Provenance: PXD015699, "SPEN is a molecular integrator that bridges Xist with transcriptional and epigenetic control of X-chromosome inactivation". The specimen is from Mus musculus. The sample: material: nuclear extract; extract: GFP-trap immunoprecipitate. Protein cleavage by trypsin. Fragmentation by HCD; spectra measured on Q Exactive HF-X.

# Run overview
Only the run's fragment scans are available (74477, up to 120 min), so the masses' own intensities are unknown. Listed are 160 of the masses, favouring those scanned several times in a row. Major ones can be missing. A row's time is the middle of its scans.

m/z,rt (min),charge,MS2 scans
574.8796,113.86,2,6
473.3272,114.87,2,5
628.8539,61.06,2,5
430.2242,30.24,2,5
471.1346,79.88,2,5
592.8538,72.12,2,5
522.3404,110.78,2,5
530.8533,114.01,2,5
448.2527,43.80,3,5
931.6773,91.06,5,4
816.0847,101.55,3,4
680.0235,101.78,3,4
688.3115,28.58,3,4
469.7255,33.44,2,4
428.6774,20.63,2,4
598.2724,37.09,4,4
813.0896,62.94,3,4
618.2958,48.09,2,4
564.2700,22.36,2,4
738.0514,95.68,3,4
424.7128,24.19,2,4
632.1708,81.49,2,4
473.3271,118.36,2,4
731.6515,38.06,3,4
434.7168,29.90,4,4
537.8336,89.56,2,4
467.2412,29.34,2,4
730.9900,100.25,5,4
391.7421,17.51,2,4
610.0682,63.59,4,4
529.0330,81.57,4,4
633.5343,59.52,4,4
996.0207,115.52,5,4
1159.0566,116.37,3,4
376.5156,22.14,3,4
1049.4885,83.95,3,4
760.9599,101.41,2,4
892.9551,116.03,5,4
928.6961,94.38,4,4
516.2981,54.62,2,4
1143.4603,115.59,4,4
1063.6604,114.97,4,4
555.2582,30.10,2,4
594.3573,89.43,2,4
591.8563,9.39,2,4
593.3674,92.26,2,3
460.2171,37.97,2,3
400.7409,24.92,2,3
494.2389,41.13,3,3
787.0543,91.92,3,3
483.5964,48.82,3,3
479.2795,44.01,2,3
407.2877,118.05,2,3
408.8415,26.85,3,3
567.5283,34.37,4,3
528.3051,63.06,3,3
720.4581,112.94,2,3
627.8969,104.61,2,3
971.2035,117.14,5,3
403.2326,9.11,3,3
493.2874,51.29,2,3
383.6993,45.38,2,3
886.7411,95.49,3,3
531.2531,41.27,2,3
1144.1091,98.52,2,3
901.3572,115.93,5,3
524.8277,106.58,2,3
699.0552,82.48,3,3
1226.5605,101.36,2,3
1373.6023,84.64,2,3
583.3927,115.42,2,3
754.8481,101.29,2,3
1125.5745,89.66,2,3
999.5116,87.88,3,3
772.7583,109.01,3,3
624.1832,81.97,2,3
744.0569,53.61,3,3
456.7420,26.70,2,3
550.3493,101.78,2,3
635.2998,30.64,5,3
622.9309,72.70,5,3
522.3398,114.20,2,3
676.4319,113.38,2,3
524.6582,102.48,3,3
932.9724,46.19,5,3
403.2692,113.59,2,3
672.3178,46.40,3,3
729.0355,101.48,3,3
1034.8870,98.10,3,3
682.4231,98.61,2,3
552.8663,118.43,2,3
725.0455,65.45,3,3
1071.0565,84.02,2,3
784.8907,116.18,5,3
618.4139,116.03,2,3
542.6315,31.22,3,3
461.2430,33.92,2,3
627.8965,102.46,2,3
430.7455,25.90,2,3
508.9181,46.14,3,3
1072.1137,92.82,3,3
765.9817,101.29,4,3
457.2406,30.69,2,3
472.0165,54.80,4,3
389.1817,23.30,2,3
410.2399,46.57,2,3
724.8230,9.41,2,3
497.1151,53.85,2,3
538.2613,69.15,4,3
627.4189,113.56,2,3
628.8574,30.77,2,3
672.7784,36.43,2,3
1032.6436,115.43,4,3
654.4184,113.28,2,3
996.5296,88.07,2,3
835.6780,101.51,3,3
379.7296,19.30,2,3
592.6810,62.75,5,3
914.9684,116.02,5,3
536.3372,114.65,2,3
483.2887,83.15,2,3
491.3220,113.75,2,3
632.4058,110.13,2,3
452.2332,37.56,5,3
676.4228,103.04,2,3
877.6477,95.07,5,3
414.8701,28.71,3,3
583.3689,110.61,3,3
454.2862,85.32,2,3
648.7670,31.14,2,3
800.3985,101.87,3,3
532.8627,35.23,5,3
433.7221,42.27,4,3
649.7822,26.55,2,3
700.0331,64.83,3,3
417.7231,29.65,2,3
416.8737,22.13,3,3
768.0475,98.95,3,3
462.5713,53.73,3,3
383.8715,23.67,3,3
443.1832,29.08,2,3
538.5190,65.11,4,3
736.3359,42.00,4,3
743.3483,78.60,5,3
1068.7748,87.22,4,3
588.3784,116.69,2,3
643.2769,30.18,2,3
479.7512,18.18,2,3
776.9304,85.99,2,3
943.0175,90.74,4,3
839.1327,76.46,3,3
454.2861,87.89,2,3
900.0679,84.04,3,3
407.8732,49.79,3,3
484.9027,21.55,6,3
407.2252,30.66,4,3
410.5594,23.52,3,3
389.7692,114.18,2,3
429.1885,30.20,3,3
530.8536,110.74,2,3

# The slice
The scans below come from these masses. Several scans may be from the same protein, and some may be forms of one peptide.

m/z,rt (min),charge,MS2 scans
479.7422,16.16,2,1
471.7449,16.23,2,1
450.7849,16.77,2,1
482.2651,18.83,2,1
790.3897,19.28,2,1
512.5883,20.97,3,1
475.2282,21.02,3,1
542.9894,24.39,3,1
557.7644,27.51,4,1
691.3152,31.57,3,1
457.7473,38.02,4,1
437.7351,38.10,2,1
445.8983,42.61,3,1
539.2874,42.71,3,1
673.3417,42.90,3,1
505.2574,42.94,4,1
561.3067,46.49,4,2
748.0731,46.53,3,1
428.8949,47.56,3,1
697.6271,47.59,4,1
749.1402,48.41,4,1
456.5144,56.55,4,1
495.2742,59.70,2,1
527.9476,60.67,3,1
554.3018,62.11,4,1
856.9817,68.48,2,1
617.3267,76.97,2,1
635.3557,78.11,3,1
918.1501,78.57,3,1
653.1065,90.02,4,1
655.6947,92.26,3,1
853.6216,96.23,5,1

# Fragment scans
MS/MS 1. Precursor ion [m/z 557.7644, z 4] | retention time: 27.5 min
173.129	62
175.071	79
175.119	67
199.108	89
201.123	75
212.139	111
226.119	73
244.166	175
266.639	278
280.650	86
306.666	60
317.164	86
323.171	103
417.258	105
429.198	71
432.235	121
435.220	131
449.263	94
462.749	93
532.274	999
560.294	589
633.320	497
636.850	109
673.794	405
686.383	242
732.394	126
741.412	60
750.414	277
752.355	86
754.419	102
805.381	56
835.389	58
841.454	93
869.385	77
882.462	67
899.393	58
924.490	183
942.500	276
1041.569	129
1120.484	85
Proposed sequence: RFQQPPQPEGEEDASDGGRK, high, 90%
From: RNA cytosine C(5)-methyltransferase NSUN2 (Nsun2, Q1HFZ0)
Peak identities:
- b4^2+, 280.65
- internal QPP, 323.17
- y4, 417.26
- b3, 432.24
- b4, 560.29
- y13^2+, 673.79
- y8, 805.38
- b7, 882.46
- y11, 1120.48
Probably mixed in: SSQVRPVSTVTPGSSGK (3+), giving b2 175.07, y5 435.22, y6 532.27, y7 633.32, b7 754.42, b8 841.45, b9 942.50, b10 1041.57

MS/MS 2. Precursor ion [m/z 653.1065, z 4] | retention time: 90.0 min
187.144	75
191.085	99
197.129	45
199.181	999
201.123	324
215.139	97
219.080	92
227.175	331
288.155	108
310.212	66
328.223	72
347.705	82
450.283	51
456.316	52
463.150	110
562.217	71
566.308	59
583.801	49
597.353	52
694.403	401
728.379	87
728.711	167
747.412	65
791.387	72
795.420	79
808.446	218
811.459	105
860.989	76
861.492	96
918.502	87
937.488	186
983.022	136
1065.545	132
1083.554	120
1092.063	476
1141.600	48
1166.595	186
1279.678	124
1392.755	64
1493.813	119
Proposed sequence: IITVSMEDVKTLLTQENPFFRK, very high, 99%
From: RNA cytosine C(5)-methyltransferase NSUN2 (Nsun2, Q1HFZ0)
Peak identities:
- internal IT-CO, 187.14
- internal SM-CO, 191.09
- internal IT-H2O, 197.13
- a2, 199.18
- internal TV, 201.12
- internal IT, 215.14
- internal SM, 219.08
- b2, 227.18
- internal TVS, 288.16
- b3-H2O, 310.21
- b3, 328.22
- y5^2+, 347.71
- y3, 450.28
- internal KTLL, 456.32
- internal SMED, 463.15
- y9^2+, 583.80
- y4, 597.35
- y5, 694.40
- y18^3+, 728.38
- y18^3+ 13C, 728.71
- y12^2+, 747.41
- y6, 808.45
- y13^2+, 811.46
- y14^2+, 860.99
- y14^2+ 13C, 861.49
- y15^2+, 918.50
- y7, 937.49
- y16^2+, 983.02
- y8, 1065.55
- y18-NH3^2+, 1083.55
- y18^2+, 1092.06
- y19^2+, 1141.60
- y9, 1166.60
- y10, 1279.68
- y11, 1392.76
- y12, 1493.81

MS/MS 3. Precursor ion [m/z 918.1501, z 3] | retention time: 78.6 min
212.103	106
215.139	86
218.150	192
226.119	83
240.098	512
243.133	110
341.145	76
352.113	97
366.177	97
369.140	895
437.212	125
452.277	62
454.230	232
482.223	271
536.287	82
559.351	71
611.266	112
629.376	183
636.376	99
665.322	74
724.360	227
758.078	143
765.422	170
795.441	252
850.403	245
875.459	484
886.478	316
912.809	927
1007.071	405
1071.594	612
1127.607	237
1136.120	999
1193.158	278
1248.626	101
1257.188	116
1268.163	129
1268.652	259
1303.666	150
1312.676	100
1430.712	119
Proposed sequence: [Gln->pyro-Glu]-QQEIEEKLIEEETARRVEELVAK, very high, 99%
From: Arginine and glutamate-rich protein 1 (Arglu1, Q3UL36)
Peak identities:
- a2, 212.10
- internal EI-CO, 215.14
- y2, 218.15
- b2, 240.10
- internal EI, 243.13
- a3, 341.15
- b3-NH3, 352.11
- b3, 369.14
- a4, 454.23
- b4, 482.22
- y5, 559.35
- b5, 611.27
- y11^2+, 636.38
- y13^2+, 765.42
- y20^3+, 795.44
- b7-H2O, 850.40
- y15^2+, 886.48
- y17^2+, 1007.07
- y18^2+, 1071.59
- y19-NH3^2+, 1127.61
- y19^2+, 1136.12
- y21^2+, 1257.19
- b21^2+, 1268.16
- b22^2+, 1303.67
- y22-NH3^2+, 1312.68

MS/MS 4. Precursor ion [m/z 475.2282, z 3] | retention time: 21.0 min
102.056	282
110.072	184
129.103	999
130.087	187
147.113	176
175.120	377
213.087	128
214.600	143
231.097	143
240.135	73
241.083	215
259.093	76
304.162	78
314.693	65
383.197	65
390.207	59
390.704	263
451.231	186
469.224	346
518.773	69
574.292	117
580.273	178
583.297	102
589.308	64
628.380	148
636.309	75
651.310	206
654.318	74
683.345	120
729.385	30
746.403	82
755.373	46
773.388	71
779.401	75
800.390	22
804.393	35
Proposed sequence: EEEEKKAEFER, very high, 99%
From: Arginine and glutamate-rich protein 1 (Arglu1, Q3UL36)
Peak identities:
- a1, 102.06
- y1, 175.12
- a2, 231.10
- b2-H2O, 241.08
- b2, 259.09
- y2, 304.16
- y6^2+, 390.21
- y3, 451.23
- prec-H2O^3+, 469.22
- y8^2+, 518.77
- y9-H2O^2+, 574.29
- y4, 580.27
- y9^2+, 583.30
- y5, 651.31
- y6, 779.40

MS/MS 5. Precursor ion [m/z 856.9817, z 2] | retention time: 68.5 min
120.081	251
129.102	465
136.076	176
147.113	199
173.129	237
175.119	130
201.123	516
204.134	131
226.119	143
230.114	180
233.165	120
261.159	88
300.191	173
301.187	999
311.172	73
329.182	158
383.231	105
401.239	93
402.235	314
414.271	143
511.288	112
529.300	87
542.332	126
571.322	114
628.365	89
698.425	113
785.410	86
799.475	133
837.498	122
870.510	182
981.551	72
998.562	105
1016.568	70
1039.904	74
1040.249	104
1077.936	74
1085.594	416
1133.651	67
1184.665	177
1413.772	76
Proposed sequence: SLVTQVSQATGVQLPGK, very high, 99%
From: E1A-binding protein p400 (Ep400, Q8CHI8)
Peak identities:
- y1-H2O, 129.10
- y1, 147.11
- a2, 173.13
- b2, 201.12
- y2, 204.13
- internal TQ, 230.11
- b3, 300.19
- y3, 301.19
- internal VTQ-H2O, 311.17
- internal VTQ, 329.18
- b4-H2O, 383.23
- b4, 401.24
- y4, 414.27
- b5-H2O, 511.29
- b5, 529.30
- y5, 542.33
- b6, 628.37
- y7, 698.43
- y9, 870.51
- y10, 998.56
- y11, 1085.59
- y12, 1184.67
- y14, 1413.77

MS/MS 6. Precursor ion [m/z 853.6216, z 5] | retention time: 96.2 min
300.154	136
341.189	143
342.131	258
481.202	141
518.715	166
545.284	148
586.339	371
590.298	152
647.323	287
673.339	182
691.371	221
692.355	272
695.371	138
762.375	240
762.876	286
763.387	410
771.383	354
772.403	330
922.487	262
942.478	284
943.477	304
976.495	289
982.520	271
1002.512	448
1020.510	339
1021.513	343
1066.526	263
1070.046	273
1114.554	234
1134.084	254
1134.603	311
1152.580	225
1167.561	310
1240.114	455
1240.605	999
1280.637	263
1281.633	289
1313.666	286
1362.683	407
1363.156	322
Proposed sequence: HDVEKSLADLANFTPFPDEWTVEDKVLFEQAFGFHGK, high, 90%
From: REST corepressor 2 (Rcor2, Q8C796)
Peak identities:
- internal LAD, 300.15
- y3, 341.19
- internal PDE, 342.13
- b4, 481.20
- y5, 545.28
- b11^2+, 590.30
- b12^2+, 647.32
- y6, 692.36
- b14-H2O^2+, 762.38
- b14-NH3^2+, 762.88
- y7, 763.39
- b14^2+, 771.38
- y17^2+, 976.50
- y9, 1020.51
- y9 13C, 1021.51
- y30^3+, 1152.58
- y10, 1167.56
- y21^2+, 1240.11
- b32^3+, 1240.61
- y11, 1280.64
- y11 13C, 1281.63
- y12-NH3, 1362.68

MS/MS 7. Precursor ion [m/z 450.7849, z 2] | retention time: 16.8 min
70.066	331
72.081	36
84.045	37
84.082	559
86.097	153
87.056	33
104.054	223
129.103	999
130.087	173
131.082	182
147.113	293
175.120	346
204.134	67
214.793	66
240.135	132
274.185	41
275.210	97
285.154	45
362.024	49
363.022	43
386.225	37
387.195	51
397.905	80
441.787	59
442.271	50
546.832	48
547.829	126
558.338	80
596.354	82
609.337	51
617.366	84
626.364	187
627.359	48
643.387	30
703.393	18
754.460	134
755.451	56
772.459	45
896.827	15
Proposed sequence: unknown

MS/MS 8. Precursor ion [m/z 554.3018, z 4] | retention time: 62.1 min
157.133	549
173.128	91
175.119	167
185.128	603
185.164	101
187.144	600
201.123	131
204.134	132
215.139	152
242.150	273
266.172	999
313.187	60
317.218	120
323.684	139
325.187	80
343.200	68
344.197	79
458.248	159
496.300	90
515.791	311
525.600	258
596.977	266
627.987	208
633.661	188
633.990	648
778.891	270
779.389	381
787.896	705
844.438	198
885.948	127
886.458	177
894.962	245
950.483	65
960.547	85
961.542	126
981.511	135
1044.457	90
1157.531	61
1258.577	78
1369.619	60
Proposed sequence: LAIQTISDNLDLRDDSRLR, very high, 99%
From: Poly(A) polymerase gamma (Papolg, Q6PCL9)
Peak identities:
- a2, 157.13
- internal IS-CO, 173.13
- y1, 175.12
- b2, 185.13
- internal TI-CO, 187.14
- internal IS, 201.12
- internal TI, 215.14
- internal IQ, 242.15
- y4^2+, 266.17
- internal AIQ, 313.19
- y5^2+, 323.68
- internal IQT-H2O, 325.19
- internal IQT, 343.20
- y8^3+, 344.20
- y11^3+, 458.25
- y8^2+, 515.79
- y13^3+, 525.60
- y15^3+, 596.98
- y13-H2O^2+, 778.89
- y13-NH3^2+, 779.39
- y13^2+, 787.90
- y14^2+, 844.44
- b16^2+, 885.95
- y15-NH3^2+, 886.46
- y15^2+, 894.96
- y16-NH3^2+, 950.48

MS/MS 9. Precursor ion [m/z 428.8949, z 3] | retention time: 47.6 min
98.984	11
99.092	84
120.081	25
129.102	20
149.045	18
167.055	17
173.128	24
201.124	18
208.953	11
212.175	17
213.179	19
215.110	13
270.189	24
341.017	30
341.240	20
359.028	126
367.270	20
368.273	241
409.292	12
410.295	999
Proposed sequence: LDQIHFINER, low, 60%
From: E1A-binding protein p400 (Ep400, Q8CHI8), if the peptide is right
Peak identities:
- Imm-F, 120.08
- a2, 201.12

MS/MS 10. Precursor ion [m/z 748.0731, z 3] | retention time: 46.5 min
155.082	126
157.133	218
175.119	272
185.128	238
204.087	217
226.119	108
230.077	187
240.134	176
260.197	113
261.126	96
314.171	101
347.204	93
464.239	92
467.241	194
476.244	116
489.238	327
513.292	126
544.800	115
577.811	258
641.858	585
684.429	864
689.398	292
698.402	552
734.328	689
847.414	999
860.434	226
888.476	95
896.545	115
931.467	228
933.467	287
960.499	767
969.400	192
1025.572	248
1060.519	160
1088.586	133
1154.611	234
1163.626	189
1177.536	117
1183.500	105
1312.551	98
Proposed sequence: KIRQQEIEEKLIEEETAR, very high, 99%
From: Arginine and glutamate-rich protein 1 (Arglu1, Q3UL36)
Peak identities:
- y1, 175.12
- y3, 347.20
- y4, 476.24
- b8^2+, 513.29
- y9^2+, 544.80
- b9^2+, 577.81
- b10^2+, 641.86
- b11-H2O^2+, 689.40
- b11^2+, 698.40
- y6, 734.33
- y7, 847.41
- y8, 960.50
- b8, 1025.57
- y9, 1088.59
- b9, 1154.61

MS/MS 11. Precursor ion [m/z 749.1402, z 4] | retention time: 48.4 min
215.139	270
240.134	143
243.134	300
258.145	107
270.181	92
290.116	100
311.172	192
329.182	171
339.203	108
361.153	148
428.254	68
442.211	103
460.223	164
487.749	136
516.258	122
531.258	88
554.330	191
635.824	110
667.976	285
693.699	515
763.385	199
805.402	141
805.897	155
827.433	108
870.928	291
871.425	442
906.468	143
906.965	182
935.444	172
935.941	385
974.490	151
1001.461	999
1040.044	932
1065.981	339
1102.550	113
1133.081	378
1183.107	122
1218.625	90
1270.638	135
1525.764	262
Proposed sequence: VAVSAMAVGEPGLASKPASPAAGPTQEEKSR, high, 90%
From: E1A-binding protein p400 (Ep400, Q8CHI8)
Peak identities:
- internal PAA, 240.13
- internal AVS, 258.15
- b3, 270.18
- internal SAM, 290.12
- internal AVSA, 329.18
- b4-H2O, 339.20
- internal SAMA, 361.15
- b5, 428.25
- y8^2+, 487.75
- y9^2+, 516.26
- internal PGLASK, 554.33
- y12^2+, 635.82
- y21^3+, 693.70
- y15^2+, 763.39
- y16^2+, 827.43
- y18^2+, 906.47
- y18^2+ 13C, 906.97
- y8, 974.49
- y21^2+, 1040.04
- y10, 1102.55
- y23^2+, 1133.08
- y12, 1270.64
- y15, 1525.76

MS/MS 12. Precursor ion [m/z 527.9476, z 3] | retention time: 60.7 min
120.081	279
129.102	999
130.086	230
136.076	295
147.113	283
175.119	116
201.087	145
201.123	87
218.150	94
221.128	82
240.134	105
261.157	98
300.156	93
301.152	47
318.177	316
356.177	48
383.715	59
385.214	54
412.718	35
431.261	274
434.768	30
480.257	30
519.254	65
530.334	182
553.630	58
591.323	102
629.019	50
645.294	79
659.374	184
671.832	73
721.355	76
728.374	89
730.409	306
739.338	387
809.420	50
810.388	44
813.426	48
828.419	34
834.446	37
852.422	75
Proposed sequence: YGKDFGAIAEVIGNK, very high, 99%
From: REST corepressor 2 (Rcor2, Q8C796)
Peak identities:
- Imm-F, 120.08
- y1-H2O, 129.10
- y1-NH3, 130.09
- Imm-Y, 136.08
- y1, 147.11
- internal AE, 201.09
- y2, 261.16
- internal AEV, 300.16
- y3-NH3, 301.15
- y3, 318.18
- y4, 431.26
- y5, 530.33
- y6, 659.37
- y7, 730.41
- b7, 739.34
- b8, 852.42

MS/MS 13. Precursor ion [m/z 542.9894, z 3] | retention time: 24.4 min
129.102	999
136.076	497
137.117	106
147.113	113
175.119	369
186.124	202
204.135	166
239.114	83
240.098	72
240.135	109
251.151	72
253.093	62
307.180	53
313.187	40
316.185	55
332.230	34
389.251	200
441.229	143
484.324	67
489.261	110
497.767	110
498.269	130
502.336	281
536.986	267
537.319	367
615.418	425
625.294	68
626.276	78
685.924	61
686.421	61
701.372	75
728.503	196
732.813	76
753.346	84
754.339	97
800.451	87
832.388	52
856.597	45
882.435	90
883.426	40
Proposed sequence: QQKEEQKIILGKGK, very high, 99%
From: Arginine and glutamate-rich protein 1 (Arglu1, Q3UL36)
Peak identities:
- y1-H2O, 129.10
- y1, 147.11
- y2-H2O, 186.12
- y2, 204.14
- b2-H2O, 239.11
- b2-NH3, 240.10
- y3, 332.23
- y4, 389.25
- b7-H2O^2+, 441.23
- y9-NH3^2+, 484.32
- b8-H2O^2+, 497.77
- b8-H2O^2+ 13C, 498.27
- y5, 502.34
- prec-H2O^3+, 536.99
- prec-NH3^3+, 537.32
- y6, 615.42
- b5-H2O, 625.29
- b5-NH3, 626.28
- y12^2+, 685.92
- y12^2+ 13C, 686.42
- y7, 728.50
- b6-H2O, 753.35
- b6-NH3, 754.34
- y8, 856.60
- b7-NH3, 882.44

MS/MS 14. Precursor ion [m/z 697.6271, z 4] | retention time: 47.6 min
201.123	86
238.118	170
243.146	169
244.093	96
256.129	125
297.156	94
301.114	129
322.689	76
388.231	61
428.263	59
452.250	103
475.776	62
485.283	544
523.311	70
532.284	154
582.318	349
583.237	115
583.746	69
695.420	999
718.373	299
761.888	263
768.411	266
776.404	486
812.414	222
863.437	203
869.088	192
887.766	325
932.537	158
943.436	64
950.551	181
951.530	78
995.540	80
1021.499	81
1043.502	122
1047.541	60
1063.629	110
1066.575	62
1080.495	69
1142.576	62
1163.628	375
Proposed sequence: RLASPVAPGTLTTSGGSAPAQVVHTQQR, high, 90%
From: E1A-binding protein p400 (Ep400, Q8CHI8)
Peak identities:
- internal ASP-H2O, 238.12
- internal ASP, 256.13
- internal PAQ, 297.16
- b8-NH3^2+, 388.23
- b4, 428.26
- b10^2+, 475.78
- b11-H2O^2+, 523.31
- y4, 532.28
- y10^2+, 582.32
- b7, 695.42
- y14^2+, 718.37
- y15^2+, 761.89
- y6, 768.41
- y16^2+, 812.41
- b10-H2O, 932.54
- b10, 950.55
- y8, 995.54
- b11, 1063.63
- y9, 1066.58
- y10, 1163.63

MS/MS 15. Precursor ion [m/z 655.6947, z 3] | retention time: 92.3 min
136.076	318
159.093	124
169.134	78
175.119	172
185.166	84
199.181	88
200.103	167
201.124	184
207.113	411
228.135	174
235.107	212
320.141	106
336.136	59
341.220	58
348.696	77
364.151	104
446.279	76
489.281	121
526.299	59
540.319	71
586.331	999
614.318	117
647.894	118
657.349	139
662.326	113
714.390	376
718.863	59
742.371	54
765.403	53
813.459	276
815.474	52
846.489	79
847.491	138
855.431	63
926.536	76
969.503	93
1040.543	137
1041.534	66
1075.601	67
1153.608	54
Proposed sequence: none found

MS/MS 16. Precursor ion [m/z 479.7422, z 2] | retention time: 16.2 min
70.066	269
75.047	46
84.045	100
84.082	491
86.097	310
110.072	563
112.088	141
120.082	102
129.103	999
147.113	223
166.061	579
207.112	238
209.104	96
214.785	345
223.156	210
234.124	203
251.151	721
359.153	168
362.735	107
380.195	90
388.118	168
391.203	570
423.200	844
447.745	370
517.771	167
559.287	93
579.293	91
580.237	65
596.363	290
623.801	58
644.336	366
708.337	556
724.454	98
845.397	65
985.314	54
Proposed sequence: IHEERM[Oxidation]K, very high, 98%
From: Arginine and glutamate-rich protein 1 (Arglu1, Q3UL36)
Peak identities:
- Imm-E-H2O, 84.05
- Imm-K-NH3, 84.08
- Imm-L/I, 86.10
- Imm-H, 110.07
- Imm-R-NH3, 112.09
- y1-H2O, 129.10
- y1, 147.11
- a2, 223.16
- b2, 251.15
- b3, 380.20
- y6-CH4SO^2+, 391.20
- y6^2+, 423.20
- prec-CH4SO^2+, 447.75
- y4, 579.29
- y5-CH4SO, 644.34
- y5, 708.34
- y6, 845.40

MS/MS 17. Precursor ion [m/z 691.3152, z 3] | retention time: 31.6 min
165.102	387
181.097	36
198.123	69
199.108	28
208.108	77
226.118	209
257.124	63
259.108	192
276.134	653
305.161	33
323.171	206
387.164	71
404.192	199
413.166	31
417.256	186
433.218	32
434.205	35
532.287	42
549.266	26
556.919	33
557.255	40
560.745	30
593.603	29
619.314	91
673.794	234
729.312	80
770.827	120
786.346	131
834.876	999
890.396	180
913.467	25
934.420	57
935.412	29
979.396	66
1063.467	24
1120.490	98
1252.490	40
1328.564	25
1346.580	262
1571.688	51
Relative to scan 1, this peptide measures about 156.10 Da lighter. The peaks in common include that scan's y4, y11 and y13^2+. Moved by the same mass: that scan's b3 to 276.13 (b2 here), b4 to 404.19 (b3 here).
Proposed sequence: FQQPPQPEGEEDASDGGRK, very high, 99%
From: RNA cytosine C(5)-methyltransferase NSUN2 (Nsun2, Q1HFZ0)
Peak identities:
- internal QP-CO, 198.12
- internal QP, 226.12
- internal QQ, 257.12
- b2-NH3, 259.11
- b2, 276.13
- internal QPP, 323.17
- b3-NH3, 387.16
- b3, 404.19
- internal PEGE, 413.17
- y4, 417.26
- y5, 532.29
- internal PPQPE, 549.27
- y16^3+, 556.92
- y16^3+ 13C, 557.26
- y11^2+, 560.75
- y6, 619.31
- y13^2+, 673.79
- y14-NH3^2+, 729.31
- y15^2+, 786.35
- y16^2+, 834.88
- y17-NH3^2+, 890.40
- y9, 934.42
- y10, 1063.47
- y11, 1120.49
- y13-H2O, 1328.56
- y13, 1346.58
- y15, 1571.69

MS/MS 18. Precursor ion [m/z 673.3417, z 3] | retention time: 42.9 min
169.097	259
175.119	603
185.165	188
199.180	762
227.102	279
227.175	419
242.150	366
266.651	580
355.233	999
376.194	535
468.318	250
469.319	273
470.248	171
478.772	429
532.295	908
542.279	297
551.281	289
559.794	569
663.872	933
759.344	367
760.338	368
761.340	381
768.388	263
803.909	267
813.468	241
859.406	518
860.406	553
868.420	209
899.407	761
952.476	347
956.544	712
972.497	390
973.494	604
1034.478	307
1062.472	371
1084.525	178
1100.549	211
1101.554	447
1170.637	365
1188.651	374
Proposed sequence: RGQAGWEGGYPEIVKENK, low, 60%
From: RNA cytosine C(5)-methyltransferase NSUN2 (Nsun2, Q1HFZ0), if the peptide is right
Peak identities:
- b5, 470.25
- y8^2+, 478.77
- b9, 899.41
- y8, 956.54
- a10, 1034.48
- b10, 1062.47
Probably mixed in: LLQLVEDRGSGR (2+), giving y1 175.12, b2 227.18, b3 355.23, y4 376.19, b4 468.32, y5 532.30

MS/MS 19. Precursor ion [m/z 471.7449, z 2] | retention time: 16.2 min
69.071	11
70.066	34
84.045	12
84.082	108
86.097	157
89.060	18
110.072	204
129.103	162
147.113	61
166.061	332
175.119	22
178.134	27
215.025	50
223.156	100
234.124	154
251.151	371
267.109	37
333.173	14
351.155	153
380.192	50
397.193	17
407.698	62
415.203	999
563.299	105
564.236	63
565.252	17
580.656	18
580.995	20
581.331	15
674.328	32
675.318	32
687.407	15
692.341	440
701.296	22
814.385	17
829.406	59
Relative to scan 16, this peptide measures about 15.99 Da lighter. Shared peaks include scan 16's b2, b3 and y1. Shifted by that mass, divided by the ion's charge: scan 16's y4 to 563.30, y5 to 692.34, y6 to 829.41, y6^2+ to 415.20.
Proposed sequence: IHEERMK, very high, 98%
From: Arginine and glutamate-rich protein 1 (Arglu1, Q3UL36)
Peak identities:
- Imm-E-H2O, 84.05
- Imm-K-NH3, 84.08
- Imm-L/I, 86.10
- Imm-H, 110.07
- y1-H2O, 129.10
- y1, 147.11
- a2, 223.16
- b2, 251.15
- internal HE, 267.11
- b5^2+, 333.17
- b3, 380.19
- y6^2+, 415.20
- y4, 563.30
- y5-H2O, 674.33
- y5-NH3, 675.32
- y5, 692.34
- y6, 829.41

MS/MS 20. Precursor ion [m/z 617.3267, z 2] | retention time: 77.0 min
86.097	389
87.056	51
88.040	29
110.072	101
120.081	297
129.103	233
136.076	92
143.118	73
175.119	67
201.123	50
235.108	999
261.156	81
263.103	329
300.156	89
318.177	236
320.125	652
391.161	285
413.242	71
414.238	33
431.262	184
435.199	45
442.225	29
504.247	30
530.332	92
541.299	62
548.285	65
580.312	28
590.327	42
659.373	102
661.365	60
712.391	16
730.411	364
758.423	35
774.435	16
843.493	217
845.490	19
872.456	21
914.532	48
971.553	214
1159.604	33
Relative to scan 12, this peptide measures about 348.18 Da lighter. Shared peaks include that scan's y2, y3, y4, y5, y6 and y7. Shifted by that mass: that scan's b7 to 391.16 (b4 here), b8 to 504.25 (b5 here).
Proposed sequence: DFGAIAEVIGNK, very high, 99%
From: REST corepressor 2 (Rcor2, Q8C796)
Peak identities:
- Imm-L/I, 86.10
- Imm-N, 87.06
- a1, 88.04
- Imm-F, 120.08
- y1-H2O, 129.10
- a2, 235.11
- y2, 261.16
- b2, 263.10
- internal AEV, 300.16
- y3, 318.18
- b3, 320.13
- b4, 391.16
- y8-H2O^2+, 413.24
- y4-NH3, 414.24
- y4, 431.26
- b5, 504.25
- y5, 530.33
- y6, 659.37
- y7, 730.41
- y8, 843.49
- y9, 914.53
- y10, 971.55

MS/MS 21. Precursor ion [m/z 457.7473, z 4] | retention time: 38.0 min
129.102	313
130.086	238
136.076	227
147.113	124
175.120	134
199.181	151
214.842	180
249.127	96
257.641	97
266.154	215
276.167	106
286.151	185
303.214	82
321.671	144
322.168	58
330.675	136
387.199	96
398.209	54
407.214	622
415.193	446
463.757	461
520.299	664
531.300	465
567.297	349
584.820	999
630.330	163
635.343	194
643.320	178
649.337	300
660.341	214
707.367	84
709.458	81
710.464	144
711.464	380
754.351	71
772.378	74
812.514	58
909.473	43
Proposed sequence: REELERILEENNRK, very high, 99%
From: Arginine and glutamate-rich protein 1 (Arglu1, Q3UL36)
Peak identities:
- y1-H2O, 129.10
- y1-NH3, 130.09
- y1, 147.11
- y4-NH3^2+, 257.64
- y4^2+, 266.15
- b2, 286.15
- y2, 303.21
- y5-H2O^2+, 321.67
- y5^2+, 330.68
- a3, 387.20
- b6-H2O^2+, 398.21
- b6^2+, 407.21
- b3, 415.19
- b7^2+, 463.76
- b8^2+, 520.30
- y4, 531.30
- b9^2+, 584.82
- y5-NH3, 643.32
- b10^2+, 649.34
- y5, 660.34
- b7-NH3, 909.47

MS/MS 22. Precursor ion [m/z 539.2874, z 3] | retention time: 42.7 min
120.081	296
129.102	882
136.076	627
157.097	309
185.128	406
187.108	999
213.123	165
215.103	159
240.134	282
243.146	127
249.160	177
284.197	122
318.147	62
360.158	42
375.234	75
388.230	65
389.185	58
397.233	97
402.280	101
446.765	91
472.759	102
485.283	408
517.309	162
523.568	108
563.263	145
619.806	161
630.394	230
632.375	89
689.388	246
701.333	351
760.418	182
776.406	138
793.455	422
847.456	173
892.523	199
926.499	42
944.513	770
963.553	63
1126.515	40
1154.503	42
Proposed sequence: PSVMEKPSAGSGILSR, high, 90%
From: REST corepressor 2 (Rcor2, Q8C796)
Peak identities:
- a2, 157.10
- internal SVM, 318.15
- internal VME, 360.16
- y3, 375.23
- internal MEK, 389.19
- y10^2+, 472.76
- y6, 632.38
- y7, 689.39
- y8, 760.42
- y9, 847.46
- y10-H2O, 926.50
- y10, 944.51
Probably mixed in: LAVYIDKVR (2+), giving b2 185.13, b3 284.20, y3 402.28, y4 517.31, y5 630.39, y6 793.46, y7 892.52, y8 963.55

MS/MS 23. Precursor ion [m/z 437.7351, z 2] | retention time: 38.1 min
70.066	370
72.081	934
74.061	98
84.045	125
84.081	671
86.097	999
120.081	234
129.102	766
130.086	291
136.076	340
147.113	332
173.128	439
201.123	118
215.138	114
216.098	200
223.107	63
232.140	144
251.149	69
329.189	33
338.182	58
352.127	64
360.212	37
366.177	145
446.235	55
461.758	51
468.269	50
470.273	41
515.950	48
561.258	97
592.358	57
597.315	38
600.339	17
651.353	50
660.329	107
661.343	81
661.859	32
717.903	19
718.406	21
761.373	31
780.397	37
Proposed sequence: LTVDVDGR, very high, 99%
From: RNA cytosine C(5)-methyltransferase NSUN2 (Nsun2, Q1HFZ0)
Peak identities:
- Imm-V, 72.08
- Imm-T, 74.06
- Imm-L/I, 86.10
- b2, 215.14
- y2, 232.14
- y4, 446.24
- y5, 561.26
- y6, 660.33
- y7, 761.37

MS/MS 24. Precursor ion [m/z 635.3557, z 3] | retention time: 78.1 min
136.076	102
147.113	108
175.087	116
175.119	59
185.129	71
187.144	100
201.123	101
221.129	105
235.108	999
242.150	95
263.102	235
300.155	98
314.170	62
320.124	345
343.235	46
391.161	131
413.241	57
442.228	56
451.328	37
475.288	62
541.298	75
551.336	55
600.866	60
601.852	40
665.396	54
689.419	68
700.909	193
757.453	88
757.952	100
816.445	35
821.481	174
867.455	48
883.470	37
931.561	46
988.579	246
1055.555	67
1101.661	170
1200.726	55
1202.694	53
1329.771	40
Relative to scan 20, this peptide measures about 670.41 Da heavier. The peaks in common include scan 20's b2, b3 and b4. Shifted by that mass: scan 20's y2 to 931.56 (y8 here), y3 to 988.58 (y9 here), y4 to 1101.66 (y10 here), y5 to 1200.73 (y11 here), y6 to 1329.77 (y12 here).
Proposed sequence: DFGAIAEVIGNKTLTQVK, very high, 99%
From: REST corepressor 2 (Rcor2, Q8C796)
Peak identities:
- y1, 147.11
- internal AI, 185.13
- a2, 235.11
- internal GAI, 242.15
- b2, 263.10
- internal AEV, 300.16
- internal IAE, 314.17
- b3, 320.12
- internal KTL, 343.24
- b4, 391.16
- internal IAEV, 413.24
- y4, 475.29
- y10^2+, 551.34
- y11^2+, 600.87
- y12^2+, 665.40
- y6, 689.42
- y13^2+, 700.91
- y14^2+, 757.45
- y14^2+ 13C, 757.95
- y16^2+, 821.48
- y8, 931.56
- y9, 988.58
- y10, 1101.66
- y11, 1200.73
- y12, 1329.77

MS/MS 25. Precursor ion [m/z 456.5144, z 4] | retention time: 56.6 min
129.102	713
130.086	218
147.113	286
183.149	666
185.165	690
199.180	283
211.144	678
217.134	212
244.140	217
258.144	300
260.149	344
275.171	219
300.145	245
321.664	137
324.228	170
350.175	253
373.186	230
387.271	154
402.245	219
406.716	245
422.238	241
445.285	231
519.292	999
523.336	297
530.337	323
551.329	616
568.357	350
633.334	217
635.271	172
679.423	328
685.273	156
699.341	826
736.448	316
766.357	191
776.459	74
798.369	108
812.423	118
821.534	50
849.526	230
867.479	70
Proposed sequence: RSPPIKPLLGMNPFQK, very high, 99%
From: E1A-binding protein p400 (Ep400, Q8CHI8)
Peak identities:
- y1-H2O, 129.10
- y1-NH3, 130.09
- y1, 147.11
- b2, 244.14
- y2-NH3, 258.14
- y4^2+, 260.15
- y2, 275.17
- internal PLL, 324.23
- internal PFQ, 373.19
- y3, 422.24
- b8^2+, 445.29
- y4, 519.29
- a5, 523.34
- b10^2+, 530.34
- b5, 551.33
- y5, 633.33
- b6, 679.42

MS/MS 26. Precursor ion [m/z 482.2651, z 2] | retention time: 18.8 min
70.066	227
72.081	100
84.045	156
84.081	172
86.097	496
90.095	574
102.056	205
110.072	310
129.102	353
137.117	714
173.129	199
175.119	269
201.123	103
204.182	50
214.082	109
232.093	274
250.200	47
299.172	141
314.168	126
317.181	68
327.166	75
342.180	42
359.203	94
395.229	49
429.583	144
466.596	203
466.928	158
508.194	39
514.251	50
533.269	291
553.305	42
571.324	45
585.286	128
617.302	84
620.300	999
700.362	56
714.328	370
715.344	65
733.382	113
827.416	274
Proposed sequence: K[Label:13C(6)15N(2)]LEAAEER[Label:13C(6)15N(4)], very high, 99%
From: Stathmin (Stmn1, P54227) (or a close relative)
Peak identities:
- Imm-E-H2O, 84.05
- Imm-L/I, 86.10
- Imm-E, 102.06
- b2, 250.20
- y2, 314.17
- y4, 514.25
- y5, 585.29
- y6, 714.33
- y7, 827.42

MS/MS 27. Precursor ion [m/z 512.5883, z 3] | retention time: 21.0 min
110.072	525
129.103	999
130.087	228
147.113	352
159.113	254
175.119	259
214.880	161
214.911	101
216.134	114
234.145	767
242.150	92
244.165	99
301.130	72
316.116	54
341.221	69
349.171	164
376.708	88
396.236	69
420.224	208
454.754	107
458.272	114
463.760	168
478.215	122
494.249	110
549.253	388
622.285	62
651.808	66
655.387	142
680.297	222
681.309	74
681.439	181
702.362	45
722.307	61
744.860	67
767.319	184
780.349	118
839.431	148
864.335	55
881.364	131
Proposed sequence: RKELQNSMAEDSK, very high, 99%
From: Structural maintenance of chromosomes protein 2 (Smc2, Q8CG48)
Peak identities:
- y1-H2O, 129.10
- y1-NH3, 130.09
- y1, 147.11
- y2-H2O, 216.13
- y2, 234.15
- internal LQ, 242.15
- internal AED, 316.12
- y3, 349.17
- b6-NH3^2+, 376.71
- b3-H2O, 396.24
- b7-NH3^2+, 420.22
- y4, 478.22
- b8^2+, 494.25
- y5, 549.25
- b11^2+, 651.81
- b5, 655.39
- y6, 680.30
- y7, 767.32
- b7-NH3, 839.43
- y8-NH3, 864.34
- y8, 881.36

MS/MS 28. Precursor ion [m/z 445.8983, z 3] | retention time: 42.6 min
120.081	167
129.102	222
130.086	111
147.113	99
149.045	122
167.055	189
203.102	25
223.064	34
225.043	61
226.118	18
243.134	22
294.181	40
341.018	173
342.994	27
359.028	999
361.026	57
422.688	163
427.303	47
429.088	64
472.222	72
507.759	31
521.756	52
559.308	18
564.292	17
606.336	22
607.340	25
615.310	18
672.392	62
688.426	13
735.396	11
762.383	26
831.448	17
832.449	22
Proposed sequence: RRWDDDVVFK, very high, 99%
From: Spliceosome-associated protein CWC15 homolog (Cwc15, Q9JHS9)
Peak identities:
- Imm-F, 120.08
- y1-H2O, 129.10
- y1-NH3, 130.09
- y1, 147.11
- y2, 294.18
- b6^2+, 422.69
- b7^2+, 472.22
- b8^2+, 521.76
- y5, 607.34

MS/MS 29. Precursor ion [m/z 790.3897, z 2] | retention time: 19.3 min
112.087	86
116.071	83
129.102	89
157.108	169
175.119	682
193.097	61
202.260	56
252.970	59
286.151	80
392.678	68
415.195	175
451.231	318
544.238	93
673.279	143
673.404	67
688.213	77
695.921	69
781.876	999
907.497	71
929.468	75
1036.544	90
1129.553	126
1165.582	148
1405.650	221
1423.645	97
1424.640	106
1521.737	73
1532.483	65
Against scan 4, this peptide measures about 156.10 Da heavier. Shared peaks include scan 4's y1 and y3. Shifted by that mass: that scan's b2 to 415.20 (b3 here).
Proposed sequence: REEEEKKAEFER, very high, 99%
From: Arginine and glutamate-rich protein 1 (Arglu1, Q3UL36)
Peak identities:
- Imm-R-NH3, 112.09
- y1-H2O, 157.11
- y1, 175.12
- b2, 286.15
- b6-NH3^2+, 392.68
- b3, 415.20
- y3, 451.23
- b4, 544.24
- b5, 673.28
- prec-NH3^2+, 781.88
- y7, 907.50
- b7, 929.47
- y8, 1036.54
- b9, 1129.55
- y9, 1165.58
- b11, 1405.65

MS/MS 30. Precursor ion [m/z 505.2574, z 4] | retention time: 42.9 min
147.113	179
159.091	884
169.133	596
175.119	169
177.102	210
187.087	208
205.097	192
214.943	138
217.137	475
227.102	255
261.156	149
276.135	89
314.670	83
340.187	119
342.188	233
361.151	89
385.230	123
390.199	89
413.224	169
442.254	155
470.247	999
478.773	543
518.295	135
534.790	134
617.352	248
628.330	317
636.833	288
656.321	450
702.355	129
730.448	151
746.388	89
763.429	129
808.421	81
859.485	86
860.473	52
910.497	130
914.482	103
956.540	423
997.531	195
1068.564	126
Proposed sequence: RGQAGWEGGYPEIVKENK, very high, 99%
From: RNA cytosine C(5)-methyltransferase NSUN2 (Nsun2, Q1HFZ0)
Peak identities:
- y1, 147.11
- Imm-W, 159.09
- y3-NH3^2+, 187.09
- internal PE, 227.10
- y2, 261.16
- internal PEI, 340.19
- b3, 342.19
- a4, 385.23
- y3, 390.20
- b4, 413.22
- a5, 442.25
- b5, 470.25
- y8^2+, 478.77
- y4, 518.30
- a6, 628.33
- b6, 656.32
- y6, 730.45
- y7, 859.49
- y8, 956.54

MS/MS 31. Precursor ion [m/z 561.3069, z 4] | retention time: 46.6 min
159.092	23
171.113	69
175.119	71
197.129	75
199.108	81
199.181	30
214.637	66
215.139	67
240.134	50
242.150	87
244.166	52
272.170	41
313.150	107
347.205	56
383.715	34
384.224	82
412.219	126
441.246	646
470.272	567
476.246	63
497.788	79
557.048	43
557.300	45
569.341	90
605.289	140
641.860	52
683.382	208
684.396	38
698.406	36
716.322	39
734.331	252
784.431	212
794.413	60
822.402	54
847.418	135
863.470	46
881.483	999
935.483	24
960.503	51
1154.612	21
Same neutral mass as scan 10, at another charge and at about the same time. The peaks in common include scan 10's b10^2+, b11^2+, y1, y3, y4, y6, y7 and y8.
Proposed sequence: KIRQQEIEEKLIEEETAR, high, 90%
From: Arginine and glutamate-rich protein 1 (Arglu1, Q3UL36)
Peak identities:
- y1, 175.12
- y3, 347.21
- b6-NH3^2+, 383.72
- y4, 476.25
- prec-NH3^4+, 557.05
- prec-NH3^4+ 13C, 557.30
- y5, 605.29
- b10^2+, 641.86
- b11^2+, 698.41
- y6-H2O, 716.32
- y6, 734.33
- y7, 847.42
- y8, 960.50
- b9, 1154.61

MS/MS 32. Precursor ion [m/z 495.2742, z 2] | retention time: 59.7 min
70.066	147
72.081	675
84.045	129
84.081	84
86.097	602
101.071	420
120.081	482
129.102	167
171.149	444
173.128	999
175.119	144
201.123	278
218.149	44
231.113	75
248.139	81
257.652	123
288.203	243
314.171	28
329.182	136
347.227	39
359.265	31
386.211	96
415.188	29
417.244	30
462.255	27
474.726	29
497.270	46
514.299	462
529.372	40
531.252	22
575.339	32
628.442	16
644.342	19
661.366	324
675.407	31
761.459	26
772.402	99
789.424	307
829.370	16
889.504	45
Proposed sequence: SLQFPELR, very high, 99%
From: E1A-binding protein p400 (Ep400, Q8CHI8)
Peak identities:
- Imm-P, 70.07
- Imm-E-H2O, 84.05
- Imm-L/I, 86.10
- Imm-Q, 101.07
- Imm-F, 120.08
- a2, 173.13
- y1, 175.12
- b2, 201.12
- y4^2+, 257.65
- y2, 288.20
- b3, 329.18
- y6-H2O^2+, 386.21
- y3, 417.24
- y4-NH3, 497.27
- y4, 514.30
- y5-NH3, 644.34
- y5, 661.37
- y6-NH3, 772.40
- y6, 789.42

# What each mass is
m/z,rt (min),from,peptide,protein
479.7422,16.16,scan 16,IHEERM[Oxidation]K,Arglu1
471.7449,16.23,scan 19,IHEERMK,Arglu1
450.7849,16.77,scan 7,no label,-
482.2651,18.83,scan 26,K[Label:13C(6)15N(2)]LEAAEER[Label:13C(6)15N(4)],Stmn1 (or a close relative)
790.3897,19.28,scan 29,REEEEKKAEFER,Arglu1
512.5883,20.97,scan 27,RKELQNSMAEDSK,Smc2
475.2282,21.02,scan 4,EEEEKKAEFER,Arglu1
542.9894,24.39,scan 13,QQKEEQKIILGKGK,Arglu1
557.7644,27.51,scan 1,RFQQPPQPEGEEDASDGGRK,Nsun2
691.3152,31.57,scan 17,FQQPPQPEGEEDASDGGRK,Nsun2
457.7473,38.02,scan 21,REELERILEENNRK,Arglu1
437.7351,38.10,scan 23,LTVDVDGR,Nsun2
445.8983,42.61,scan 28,RRWDDDVVFK,Cwc15
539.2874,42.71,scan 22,PSVMEKPSAGSGILSR,Rcor2
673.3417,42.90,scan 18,RGQAGWEGGYPEIVKENK (uncertain),"Nsun2, if the peptide is right"
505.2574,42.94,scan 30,RGQAGWEGGYPEIVKENK,Nsun2
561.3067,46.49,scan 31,KIRQQEIEEKLIEEETAR,Arglu1
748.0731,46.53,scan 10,KIRQQEIEEKLIEEETAR,Arglu1
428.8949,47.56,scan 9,LDQIHFINER (uncertain),"Ep400, if the peptide is right"
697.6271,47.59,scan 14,RLASPVAPGTLTTSGGSAPAQVVHTQQR,Ep400
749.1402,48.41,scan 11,VAVSAMAVGEPGLASKPASPAAGPTQEEKSR,Ep400
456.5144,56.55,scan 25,RSPPIKPLLGMNPFQK,Ep400
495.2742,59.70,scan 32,SLQFPELR,Ep400
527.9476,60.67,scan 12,YGKDFGAIAEVIGNK,Rcor2
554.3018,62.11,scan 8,LAIQTISDNLDLRDDSRLR,Papolg
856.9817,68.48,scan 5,SLVTQVSQATGVQLPGK,Ep400
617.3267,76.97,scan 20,DFGAIAEVIGNK,Rcor2
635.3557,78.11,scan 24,DFGAIAEVIGNKTLTQVK,Rcor2
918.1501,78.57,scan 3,[Gln->pyro-Glu]-QQEIEEKLIEEETARRVEELVAK,Arglu1
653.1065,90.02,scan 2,IITVSMEDVKTLLTQENPFFRK,Nsun2
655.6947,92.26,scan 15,no label,-
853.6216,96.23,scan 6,HDVEKSLADLANFTPFPDEWTVEDKVLFEQAFGFHGK,Rcor2

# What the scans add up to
- Scans 1, 2, 17, 23 and 30: 5 peptides of RNA cytosine C(5)-methyltransferase NSUN2 (Nsun2, Q1HFZ0). These scans cover residues 9-46, 249-256 and 618-639 of its 757 residues. Scan 18 may belong here too.
- Scans 3, 4, 10, 13, 16, 19, 21, 29 and 31: 7 peptides of Arginine and glutamate-rich protein 1 (Arglu1, Q3UL36). These scans cover residues 99-110, 113-138, 196-209, 231-237 and 245-258 of its 271 residues.
- Scans 5, 11, 14, 25 and 32: 5 peptides of E1A-binding protein p400 (Ep400, Q8CHI8). These scans cover residues 1632-1662, 1800-1807, 2391-2406, 2583-2610 and 2656-2672 of its 3072 residues. Scan 9 may belong here too.
- Scans 6, 12, 20, 22 and 24: 5 peptides of REST corepressor 2 (Rcor2, Q8C796). These scans cover residues 2-17, 116-152 and 347-367 of its 523 residues.